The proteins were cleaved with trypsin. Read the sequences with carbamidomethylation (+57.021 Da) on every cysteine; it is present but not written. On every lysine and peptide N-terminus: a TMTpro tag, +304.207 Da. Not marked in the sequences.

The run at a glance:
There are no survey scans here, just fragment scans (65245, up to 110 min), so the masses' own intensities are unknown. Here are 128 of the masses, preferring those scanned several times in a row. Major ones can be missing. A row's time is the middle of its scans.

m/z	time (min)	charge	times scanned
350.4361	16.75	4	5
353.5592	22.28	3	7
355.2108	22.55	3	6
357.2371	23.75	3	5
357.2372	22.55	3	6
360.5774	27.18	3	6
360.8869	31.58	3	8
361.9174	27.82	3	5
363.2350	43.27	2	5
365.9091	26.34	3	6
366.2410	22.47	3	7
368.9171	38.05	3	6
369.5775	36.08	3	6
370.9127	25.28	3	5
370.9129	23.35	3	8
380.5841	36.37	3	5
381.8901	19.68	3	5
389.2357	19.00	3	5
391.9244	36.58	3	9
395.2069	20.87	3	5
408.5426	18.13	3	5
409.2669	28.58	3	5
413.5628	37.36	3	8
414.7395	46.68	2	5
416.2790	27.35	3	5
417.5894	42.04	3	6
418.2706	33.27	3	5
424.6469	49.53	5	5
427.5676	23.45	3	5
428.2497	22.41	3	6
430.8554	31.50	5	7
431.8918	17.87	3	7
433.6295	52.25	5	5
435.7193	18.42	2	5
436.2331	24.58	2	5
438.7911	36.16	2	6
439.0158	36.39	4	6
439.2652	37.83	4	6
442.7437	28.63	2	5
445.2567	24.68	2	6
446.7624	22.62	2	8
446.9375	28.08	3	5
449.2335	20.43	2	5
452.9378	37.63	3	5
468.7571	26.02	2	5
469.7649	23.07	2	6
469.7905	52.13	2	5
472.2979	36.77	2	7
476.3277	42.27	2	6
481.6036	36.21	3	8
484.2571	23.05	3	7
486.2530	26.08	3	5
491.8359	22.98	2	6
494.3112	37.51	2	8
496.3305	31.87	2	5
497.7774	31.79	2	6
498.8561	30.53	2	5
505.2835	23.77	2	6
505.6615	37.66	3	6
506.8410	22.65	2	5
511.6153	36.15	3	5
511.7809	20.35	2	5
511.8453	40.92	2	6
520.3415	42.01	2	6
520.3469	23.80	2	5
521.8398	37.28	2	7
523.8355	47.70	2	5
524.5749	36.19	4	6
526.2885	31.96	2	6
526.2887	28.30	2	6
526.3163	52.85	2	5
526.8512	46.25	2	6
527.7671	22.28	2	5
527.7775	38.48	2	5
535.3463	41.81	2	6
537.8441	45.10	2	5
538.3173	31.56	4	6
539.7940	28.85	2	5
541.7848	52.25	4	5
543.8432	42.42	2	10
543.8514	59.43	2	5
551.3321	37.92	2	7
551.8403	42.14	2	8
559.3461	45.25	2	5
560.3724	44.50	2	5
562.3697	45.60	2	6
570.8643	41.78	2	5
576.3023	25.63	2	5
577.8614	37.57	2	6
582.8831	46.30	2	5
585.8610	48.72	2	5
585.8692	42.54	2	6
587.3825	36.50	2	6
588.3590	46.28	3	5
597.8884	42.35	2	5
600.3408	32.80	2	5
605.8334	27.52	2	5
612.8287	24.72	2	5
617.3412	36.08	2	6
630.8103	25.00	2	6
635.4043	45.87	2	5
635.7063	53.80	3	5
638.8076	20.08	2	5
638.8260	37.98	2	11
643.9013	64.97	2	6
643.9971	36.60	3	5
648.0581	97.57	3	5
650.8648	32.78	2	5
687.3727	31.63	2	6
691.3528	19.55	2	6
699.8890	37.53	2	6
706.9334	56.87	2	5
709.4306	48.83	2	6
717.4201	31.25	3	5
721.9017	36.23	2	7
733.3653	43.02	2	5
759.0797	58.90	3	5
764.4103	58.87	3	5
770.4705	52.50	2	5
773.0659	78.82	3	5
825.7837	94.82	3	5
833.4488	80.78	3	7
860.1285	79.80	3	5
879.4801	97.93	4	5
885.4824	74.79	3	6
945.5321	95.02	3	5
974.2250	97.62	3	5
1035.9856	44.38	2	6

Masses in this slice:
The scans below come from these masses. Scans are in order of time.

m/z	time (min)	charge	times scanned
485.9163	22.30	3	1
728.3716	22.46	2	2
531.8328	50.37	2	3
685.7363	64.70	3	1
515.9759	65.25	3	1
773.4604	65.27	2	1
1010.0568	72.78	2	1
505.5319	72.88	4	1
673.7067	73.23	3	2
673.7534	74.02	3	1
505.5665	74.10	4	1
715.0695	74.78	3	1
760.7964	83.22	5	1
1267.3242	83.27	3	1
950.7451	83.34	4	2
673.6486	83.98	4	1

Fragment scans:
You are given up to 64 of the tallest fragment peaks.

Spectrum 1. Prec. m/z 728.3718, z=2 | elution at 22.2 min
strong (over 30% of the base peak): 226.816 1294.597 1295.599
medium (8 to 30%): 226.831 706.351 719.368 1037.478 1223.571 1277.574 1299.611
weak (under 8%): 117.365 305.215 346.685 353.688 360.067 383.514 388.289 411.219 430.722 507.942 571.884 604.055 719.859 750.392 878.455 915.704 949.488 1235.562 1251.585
Assignments: 706.351 y8; 1037.478 y11; 750.392 b4; 878.455 b6; 949.488 b7; 719.368 precursor-H2O++; 719.859 precursor-NH3++; 305.215 tag ion
Assignment: NTTEAGATSGSR [90%]

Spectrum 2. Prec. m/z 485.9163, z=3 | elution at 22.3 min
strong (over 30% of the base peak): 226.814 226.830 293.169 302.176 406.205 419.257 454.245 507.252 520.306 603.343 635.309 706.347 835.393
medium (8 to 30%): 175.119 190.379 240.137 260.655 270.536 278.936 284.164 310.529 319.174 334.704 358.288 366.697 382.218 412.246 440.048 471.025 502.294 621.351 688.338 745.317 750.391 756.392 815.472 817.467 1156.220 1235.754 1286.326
Assignments: 175.119 y1; 319.174 y3; 406.205 y4; 507.252 y5; 635.309 y7; 706.347 y8; 835.393 y9; 419.257 b1; 520.306 b2; 621.351 b3; 750.391 b4; 688.338 y8-H2O; 502.294 b2-H2O; 603.343 b3-H2O
Assignment: NTTEAGATSGSR [99%]

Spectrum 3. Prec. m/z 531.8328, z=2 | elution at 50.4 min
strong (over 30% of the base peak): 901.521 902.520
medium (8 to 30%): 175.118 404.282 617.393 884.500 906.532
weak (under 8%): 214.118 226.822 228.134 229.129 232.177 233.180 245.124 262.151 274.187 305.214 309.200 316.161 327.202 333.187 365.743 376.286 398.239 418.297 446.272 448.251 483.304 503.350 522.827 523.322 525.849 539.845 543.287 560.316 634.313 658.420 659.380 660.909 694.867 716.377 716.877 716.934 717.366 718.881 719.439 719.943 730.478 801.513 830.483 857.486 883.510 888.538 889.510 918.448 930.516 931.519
Assignments: 175.118 y1; 262.151 y2; 333.187 y3; 446.272 y4; 560.316 y5; 659.380 y6; 404.282 b1; 503.350 b2; 617.393 b3; 730.478 b4; 801.513 b5; 888.538 b6; 245.124 y2-NH3; 316.161 y3-NH3; 543.287 y5-NH3; 376.286 a1; 522.827 precursor-H2O++; 523.322 precursor-NH3++; 327.202 int. VNL; 398.239 int. VNLA; 305.214 tag ion
Assignment: VVNLASR [99%]

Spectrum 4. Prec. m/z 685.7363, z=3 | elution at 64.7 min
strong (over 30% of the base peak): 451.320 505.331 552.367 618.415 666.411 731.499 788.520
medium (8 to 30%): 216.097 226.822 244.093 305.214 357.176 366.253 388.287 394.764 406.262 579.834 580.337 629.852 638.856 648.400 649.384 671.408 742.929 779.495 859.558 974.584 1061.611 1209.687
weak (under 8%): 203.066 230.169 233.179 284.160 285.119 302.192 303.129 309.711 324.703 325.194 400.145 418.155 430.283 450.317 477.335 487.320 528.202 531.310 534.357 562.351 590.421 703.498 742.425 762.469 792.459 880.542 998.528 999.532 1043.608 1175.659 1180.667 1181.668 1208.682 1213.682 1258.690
Assignments: 451.320 y1; 552.367 y2; 666.411 y3; 779.495 y4; 880.542 y5; 406.262 b1; 505.331 b2; 618.415 b3; 731.499 b4; 788.520 b5; 859.558 b6; 974.584 b7; 1061.611 b8; 1175.659 b9; 534.357 y2-H2O; 648.400 y3-H2O; 649.384 y3-NH3; 324.703 y3-H2O++; 325.194 y3-NH3++; 762.469 y4-NH3; 487.320 b2-H2O; 1043.608 b8-H2O; 1258.690 b10-H2O; 477.335 a2; 590.421 a3; 203.066 int. DS; 216.097 int. NT; 244.093 int. GAD; 285.119 int. SNT-H2O; 303.129 int. SNT; 357.176 int. LGAD; 418.155 int. DSNT; 305.214 tag ion
Assignment: TVILGADSNTINTK [99%]

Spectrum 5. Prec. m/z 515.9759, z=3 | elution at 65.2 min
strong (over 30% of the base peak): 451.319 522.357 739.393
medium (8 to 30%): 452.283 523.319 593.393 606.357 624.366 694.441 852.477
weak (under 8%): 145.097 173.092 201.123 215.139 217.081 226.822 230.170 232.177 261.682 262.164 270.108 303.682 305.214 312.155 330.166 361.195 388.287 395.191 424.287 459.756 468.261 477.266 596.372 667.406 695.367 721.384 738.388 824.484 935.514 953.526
Assignments: 451.319 y1; 522.357 y2; 261.682 y2++; 593.393 y3; 694.441 y4; 452.283 b1; 523.319 b2; 624.366 b3; 739.393 b4; 852.477 b5; 953.526 b6; 606.357 b3-H2O; 721.384 b4-H2O; 935.514 b6-H2O; 424.287 a1; 596.372 a3; 824.484 a5; 145.097 int. AT-CO; 173.092 int. AT; 215.139 int. IT; 217.081 int. TD; 312.155 int. TDI-H2O; 330.166 int. TDI; 305.214 tag ion
Assignment: FATDITAAK [99%]

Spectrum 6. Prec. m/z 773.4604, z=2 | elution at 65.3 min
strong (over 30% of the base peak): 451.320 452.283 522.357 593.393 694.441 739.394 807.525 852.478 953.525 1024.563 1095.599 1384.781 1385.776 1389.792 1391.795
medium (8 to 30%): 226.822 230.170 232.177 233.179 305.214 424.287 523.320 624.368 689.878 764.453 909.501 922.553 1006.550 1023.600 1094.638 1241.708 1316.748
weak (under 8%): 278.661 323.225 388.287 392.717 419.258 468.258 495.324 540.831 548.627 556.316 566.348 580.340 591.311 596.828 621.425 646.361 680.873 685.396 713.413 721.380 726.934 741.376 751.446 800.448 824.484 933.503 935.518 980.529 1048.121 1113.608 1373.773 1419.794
The same neutral mass as scan 5, in a different charge state and at about the same time. Recurring here: that scan's b3, b4, b5, b6, y1, y2, y3 and y4.
Assignments: 451.320 y1; 522.357 y2; 593.393 y3; 694.441 y4; 807.525 y5; 922.553 y6; 1023.600 y7; 1094.638 y8; 452.283 b1; 523.320 b2; 624.368 b3; 739.394 b4; 852.478 b5; 953.525 b6; 1024.563 b7; 1095.599 b8; 721.380 b4-H2O; 935.518 b6-H2O; 1006.550 b7-H2O; 424.287 a1; 495.324 a2; 824.484 a5; 764.453 precursor-H2O++; 305.214 tag ion
Assignment: FATDITAAK [99%]

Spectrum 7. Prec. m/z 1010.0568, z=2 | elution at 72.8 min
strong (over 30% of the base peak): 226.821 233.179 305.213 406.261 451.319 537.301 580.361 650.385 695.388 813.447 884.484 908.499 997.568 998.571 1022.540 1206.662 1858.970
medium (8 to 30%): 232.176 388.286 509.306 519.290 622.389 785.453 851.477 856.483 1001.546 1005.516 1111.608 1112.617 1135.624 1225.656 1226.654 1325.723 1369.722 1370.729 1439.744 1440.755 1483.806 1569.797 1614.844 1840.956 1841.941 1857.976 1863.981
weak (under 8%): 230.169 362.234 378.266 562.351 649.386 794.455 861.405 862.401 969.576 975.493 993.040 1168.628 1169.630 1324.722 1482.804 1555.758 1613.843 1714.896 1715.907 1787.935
Assignments: 451.319 y1; 580.361 y2; 695.388 y3; 794.455 y4; 851.477 y5; 908.499 y6; 1022.540 y7; 1135.624 y8; 1206.662 y9; 1369.722 y10; 1482.804 y11; 1613.843 y12; 406.261 b1; 537.301 b2; 650.385 b3; 813.447 b4; 884.484 b5; 997.568 b6; 1111.608 b7; 1168.628 b8; 1225.656 b9; 1324.722 b10; 1439.744 b11; 562.351 y2-H2O; 1005.516 y7-NH3; 519.290 b2-H2O; 378.266 a1; 509.306 a2; 622.389 a3; 785.453 a4; 969.576 a6; 1001.546 precursor-NH3++; 305.213 tag ion; 998.571 b6 13C; 1112.617 b7 13C; 1169.630 b8 13C; 1226.654 b9 13C; 1370.729 y10 13C; 1440.755 b11 13C; 1483.806 y11 13C
Assignment: TMLYAINGGVDEK [99%]

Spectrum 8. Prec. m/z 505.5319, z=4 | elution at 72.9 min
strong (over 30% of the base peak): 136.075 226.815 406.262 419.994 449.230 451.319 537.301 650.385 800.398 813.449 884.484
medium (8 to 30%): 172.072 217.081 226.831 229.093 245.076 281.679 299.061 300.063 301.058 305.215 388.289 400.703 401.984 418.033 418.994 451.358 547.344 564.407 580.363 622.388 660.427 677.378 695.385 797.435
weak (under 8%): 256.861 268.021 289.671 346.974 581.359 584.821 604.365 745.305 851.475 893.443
Same neutral mass as scan 7, at another charge and at about the same time. Recurring here: scan 7's b2, b3, b4, b5, y1, y2, y3 and y5.
Assignments: 451.319 y1; 580.363 y2; 695.385 y3; 851.475 y5; 406.262 b1; 537.301 b2; 650.385 b3; 813.449 b4; 884.484 b5; 281.679 y2-H2O++; 677.378 y3-H2O; 622.388 a3; 172.072 int. NG; 217.081 int. DE-CO; 229.093 int. NGG; 245.076 int. DE; 136.075 immonium Y; 305.215 tag ion
Assignment: TMLYAINGGVDEK [99%]

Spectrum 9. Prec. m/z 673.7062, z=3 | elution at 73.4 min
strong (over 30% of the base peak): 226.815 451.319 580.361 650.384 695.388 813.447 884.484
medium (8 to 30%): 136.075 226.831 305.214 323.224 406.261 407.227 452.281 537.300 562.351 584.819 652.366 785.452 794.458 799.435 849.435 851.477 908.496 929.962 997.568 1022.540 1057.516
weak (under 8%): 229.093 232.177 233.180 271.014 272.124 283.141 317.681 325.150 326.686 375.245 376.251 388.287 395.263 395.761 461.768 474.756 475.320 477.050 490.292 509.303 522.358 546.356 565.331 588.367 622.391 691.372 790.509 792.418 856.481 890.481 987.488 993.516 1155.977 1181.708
The same neutral mass as scan 8, in a different charge state. The peaks in common include scan 8's b2, b3, b4, b5, y1, y2, y3 and y5.
Assignments: 451.319 y1; 580.361 y2; 695.388 y3; 794.458 y4; 851.477 y5; 908.496 y6; 1022.540 y7; 406.261 b1; 537.300 b2; 650.384 b3; 813.447 b4; 884.484 b5; 997.568 b6; 562.351 y2-H2O; 890.481 y6-H2O; 509.303 a2; 622.391 a3; 785.452 a4; 229.093 int. NGG; 272.124 int. GVD; 136.075 immonium Y; 305.214 tag ion
Assignment: TMLYAINGGVDEK [99%]
Apparently also in the isolation window: M[+15.9949]LSFEEIGTSTLQSR (3+), giving 565.331 b2; 652.366 b3; 691.372 y6; 792.418 y7; 799.435 b4; 849.435 y8; 1057.516 b6

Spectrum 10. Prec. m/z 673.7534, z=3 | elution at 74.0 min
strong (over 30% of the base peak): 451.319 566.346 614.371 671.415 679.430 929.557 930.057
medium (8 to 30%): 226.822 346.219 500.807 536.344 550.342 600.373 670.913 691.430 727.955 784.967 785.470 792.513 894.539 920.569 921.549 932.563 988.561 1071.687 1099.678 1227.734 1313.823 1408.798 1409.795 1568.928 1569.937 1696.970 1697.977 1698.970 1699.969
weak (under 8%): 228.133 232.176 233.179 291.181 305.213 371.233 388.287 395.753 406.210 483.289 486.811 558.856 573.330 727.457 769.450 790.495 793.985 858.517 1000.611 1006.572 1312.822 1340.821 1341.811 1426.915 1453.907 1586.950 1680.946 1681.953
Assignments: 451.319 y1; 566.346 y2; 679.430 y3; 792.513 y4; 920.569 y5; 1000.611 b6; 500.807 b6++; 1099.678 b7; 550.342 b7++; 1227.734 b8; 614.371 b8++; 1340.821 b9; 670.913 b9++; 1453.907 b10; 727.457 b10++; 1568.928 b11; 784.967 b11++; 573.330 b2-NH3; 769.450 b4-NH3; 1071.687 a7; 1312.822 a9; 228.133 int. VQ; 305.213 tag ion; 671.415 b9++ 13C; 727.955 b10++ 13C; 785.470 b11++ 13C; 1313.823 a9 13C; 1569.937 b11 13C
Assignment: ERPVLTVQLLDK [99%]

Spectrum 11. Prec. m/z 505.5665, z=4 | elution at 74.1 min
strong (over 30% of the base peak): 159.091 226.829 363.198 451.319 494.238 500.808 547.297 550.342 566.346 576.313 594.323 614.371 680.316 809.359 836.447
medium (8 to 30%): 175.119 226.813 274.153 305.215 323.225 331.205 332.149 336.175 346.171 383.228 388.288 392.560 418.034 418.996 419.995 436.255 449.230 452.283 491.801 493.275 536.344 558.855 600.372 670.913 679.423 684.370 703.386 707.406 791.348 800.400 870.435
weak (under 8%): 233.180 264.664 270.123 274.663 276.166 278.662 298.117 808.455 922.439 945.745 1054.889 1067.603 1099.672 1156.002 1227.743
The same neutral mass as scan 10, at another charge and at about the same time. Shared peaks include that scan's b7, b7++, b8, b8++, b9++, y1, y2 and y3.
Assignments: 451.319 y1; 566.346 y2; 679.423 y3; 500.808 b6++; 1099.672 b7; 550.342 b7++; 1227.743 b8; 614.371 b8++; 670.913 b9++; 491.801 b6-H2O++; 305.215 tag ion
Assignment: ERPVLTVQLLDK [99%]
Apparently also in the isolation window: MGTIEWMSTR (3+), giving 175.119 y1; 276.166 y2; 363.198 y3; 493.275 b2; 494.238 y4; 594.323 b3; 680.316 y5; 707.406 b4; 809.359 y6; 836.447 b5; 922.439 y7

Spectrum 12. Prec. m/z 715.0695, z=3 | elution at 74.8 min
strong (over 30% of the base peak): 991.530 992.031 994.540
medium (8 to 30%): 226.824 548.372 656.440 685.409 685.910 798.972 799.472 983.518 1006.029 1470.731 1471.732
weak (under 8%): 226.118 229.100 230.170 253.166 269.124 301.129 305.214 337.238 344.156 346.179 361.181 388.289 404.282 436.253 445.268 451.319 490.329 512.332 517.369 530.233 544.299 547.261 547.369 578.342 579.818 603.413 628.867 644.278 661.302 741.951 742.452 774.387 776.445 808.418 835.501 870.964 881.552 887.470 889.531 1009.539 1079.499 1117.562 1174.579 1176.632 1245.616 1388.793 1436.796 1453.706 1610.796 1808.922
Assignments: 361.181 y3; 547.261 y4; 661.302 y5; 774.387 y6; 887.470 y7; 1117.562 y9; 1174.579 y10; 1245.616 y11; 1470.731 y13; 404.282 b1; 517.369 b2; 337.238 b3++; 578.342 b8++; 628.867 b9++; 685.409 b10++; 741.951 b11++; 798.972 b12++; 344.156 y3-NH3; 530.233 y4-NH3; 644.278 y5-NH3; 1453.706 y13-NH3; 656.440 b3-NH3; 881.552 b5-NH3; 305.214 tag ion; 685.910 b10++ 13C; 742.452 b11++ 13C; 799.472 b12++ 13C; 1471.732 y13 13C
Assignment: VLRPQAGETLLNWGER [99%]

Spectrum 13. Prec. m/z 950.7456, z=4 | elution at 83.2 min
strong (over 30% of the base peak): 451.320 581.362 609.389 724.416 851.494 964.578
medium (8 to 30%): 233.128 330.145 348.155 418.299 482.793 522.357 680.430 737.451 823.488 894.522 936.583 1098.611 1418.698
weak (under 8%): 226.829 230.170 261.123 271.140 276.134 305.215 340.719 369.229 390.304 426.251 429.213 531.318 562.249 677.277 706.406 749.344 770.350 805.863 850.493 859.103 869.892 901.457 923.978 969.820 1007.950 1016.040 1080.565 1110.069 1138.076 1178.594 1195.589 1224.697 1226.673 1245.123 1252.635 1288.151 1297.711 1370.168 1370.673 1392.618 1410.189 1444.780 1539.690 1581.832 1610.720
Assignments: 451.320 y1; 522.357 y2; 609.389 y3; 724.416 y4; 823.488 y5; 894.522 y6; 1098.611 y8; 1226.673 y9; 1297.711 y10; 1444.780 y11; 1581.832 y12; 923.978 y14++; 1016.040 y16++; 1080.565 y17++; 1138.076 y18++; 1195.589 y19++; 1245.123 y20++; 1370.168 y22++; 1418.698 y23++; 418.299 b1; 581.362 b2; 680.430 b3; 737.451 b4; 851.494 b5; 964.578 b6; 1224.697 b8; 1110.069 b17++; 1178.594 b18++; 901.457 b21+++; 706.406 y4-H2O; 1410.189 y23-NH3++; 390.304 a1; 936.583 a6; 233.128 int. PY-CO; 261.123 int. PY; 271.140 int. VGN; 276.134 int. QF; 330.145 int. PYS-H2O; 348.155 int. PYS; 562.249 int. PYSVD; 677.277 int. PYSVDD; 305.215 tag ion; 1370.673 y22++ 13C
Assignment: LYVGNLPYSVDDEALHQHFAQFGAVDSAK [99%]

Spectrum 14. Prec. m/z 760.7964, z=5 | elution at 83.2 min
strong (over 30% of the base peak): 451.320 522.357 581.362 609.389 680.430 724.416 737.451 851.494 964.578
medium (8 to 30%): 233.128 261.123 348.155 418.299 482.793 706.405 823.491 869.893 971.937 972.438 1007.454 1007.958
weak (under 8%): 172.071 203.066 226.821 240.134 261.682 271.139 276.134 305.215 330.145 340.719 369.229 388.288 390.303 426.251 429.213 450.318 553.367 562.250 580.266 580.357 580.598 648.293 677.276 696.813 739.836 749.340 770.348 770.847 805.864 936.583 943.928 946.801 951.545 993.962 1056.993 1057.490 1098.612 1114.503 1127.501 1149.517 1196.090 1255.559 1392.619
Same neutral mass as scan 13, at another charge and at about the same time. Shared peaks include scan 13's b5, b6, y1, y2, y3, y4, y5 and y8.
Assignments: 451.320 y1; 522.357 y2; 261.682 y2++; 609.389 y3; 724.416 y4; 823.491 y5; 951.545 y7; 1098.612 y8; 418.299 b1; 581.362 b2; 680.430 b3; 737.451 b4; 851.494 b5; 964.578 b6; 706.405 y4-H2O; 390.303 a1; 553.367 a2; 936.583 a6; 172.071 int. GN; 203.066 int. DS; 233.128 int. PY-CO; 261.123 int. PY; 271.139 int. VGN; 276.134 int. QF; 330.145 int. PYS-H2O; 348.155 int. PYS; 562.250 int. PYSVD; 677.276 int. PYSVDD; 305.215 tag ion
Assignment: LYVGNLPYSVDDEALHQHFAQFGAVDSAK [90%]

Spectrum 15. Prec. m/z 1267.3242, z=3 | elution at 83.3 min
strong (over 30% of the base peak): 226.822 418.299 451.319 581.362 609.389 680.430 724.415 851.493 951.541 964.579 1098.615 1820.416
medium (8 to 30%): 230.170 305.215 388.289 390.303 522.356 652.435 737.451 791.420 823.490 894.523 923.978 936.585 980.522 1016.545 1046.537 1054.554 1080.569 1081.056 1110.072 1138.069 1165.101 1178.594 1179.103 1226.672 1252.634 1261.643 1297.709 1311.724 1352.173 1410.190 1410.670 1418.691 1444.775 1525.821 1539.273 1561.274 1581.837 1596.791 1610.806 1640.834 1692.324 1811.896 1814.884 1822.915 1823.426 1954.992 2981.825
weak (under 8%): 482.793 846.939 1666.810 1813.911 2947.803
Same neutral mass as scan 13, in a different charge state and at about the same time. Shared peaks include that scan's y9, y10, y11, y12, y14++, y17++, y18++ and y23++.
Assignments: 451.319 y1; 522.356 y2; 609.389 y3; 724.415 y4; 823.490 y5; 894.523 y6; 951.541 y7; 1098.615 y8; 1226.672 y9; 1297.709 y10; 1444.775 y11; 1581.837 y12; 791.420 y12++; 923.978 y14++; 980.522 y15++; 1080.569 y17++; 1138.069 y18++; 1418.691 y23++; 418.299 b1; 581.362 b2; 680.430 b3; 737.451 b4; 851.493 b5; 964.579 b6; 1311.724 b9; 1525.821 b11; 1640.834 b12; 1110.072 b17++; 1178.594 b18++; 846.939 y13-NH3++; 1410.190 y23-NH3++; 1822.915 b14-H2O; 1666.810 b28-NH3++; 390.303 a1; 652.435 a3; 936.585 a6; 1261.643 precursor-NH3+++; 305.215 tag ion; 1179.103 b18++ 13C
Assignment: LYVGNLPYSVDDEALHQHFAQFGAVDSAK [99%]

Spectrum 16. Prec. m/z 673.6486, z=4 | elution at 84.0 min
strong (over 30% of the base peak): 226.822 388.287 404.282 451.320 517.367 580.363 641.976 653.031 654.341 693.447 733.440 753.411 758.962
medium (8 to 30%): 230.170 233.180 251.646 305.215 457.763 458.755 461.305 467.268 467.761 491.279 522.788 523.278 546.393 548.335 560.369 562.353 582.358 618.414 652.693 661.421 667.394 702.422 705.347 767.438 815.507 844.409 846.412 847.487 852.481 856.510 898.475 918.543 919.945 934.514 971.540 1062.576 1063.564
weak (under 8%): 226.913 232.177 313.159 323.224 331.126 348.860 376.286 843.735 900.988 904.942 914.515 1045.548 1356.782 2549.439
Assignments: 451.320 y1; 580.363 y2; 693.447 y3; 856.510 y4; 971.540 y5; 702.422 y6++; 758.962 y7++; 815.507 y8++; 404.282 b1; 517.367 b2; 618.414 b3; 733.440 b4; 847.487 b5; 934.514 b6; 1062.576 b7; 918.543 b11++; 562.353 y2-H2O; 1045.548 b7-NH3; 376.286 a1; 331.126 int. TDN; 546.393 int. LK; 548.335 int. KD; 661.421 int. LKD; 305.215 tag ion
Assignment: VLTDNSQILKDYLEK [99%]

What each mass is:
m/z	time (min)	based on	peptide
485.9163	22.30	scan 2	NTTEAGATSGSR
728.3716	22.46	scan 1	NTTEAGATSGSR
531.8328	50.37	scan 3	VVNLASR
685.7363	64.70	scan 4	TVILGADSNTINTK
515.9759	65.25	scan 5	FATDITAAK
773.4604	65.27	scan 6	FATDITAAK
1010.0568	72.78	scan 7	TMLYAINGGVDEK
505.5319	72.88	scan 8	TMLYAINGGVDEK
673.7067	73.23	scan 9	TMLYAINGGVDEK
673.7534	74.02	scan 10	ERPVLTVQLLDK
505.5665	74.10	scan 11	ERPVLTVQLLDK
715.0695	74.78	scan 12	VLRPQAGETLLNWGER
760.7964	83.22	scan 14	LYVGNLPYSVDDEALHQHFAQFGAVDSAK
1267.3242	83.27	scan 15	LYVGNLPYSVDDEALHQHFAQFGAVDSAK
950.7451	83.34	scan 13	LYVGNLPYSVDDEALHQHFAQFGAVDSAK
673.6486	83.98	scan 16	VLTDNSQILKDYLEK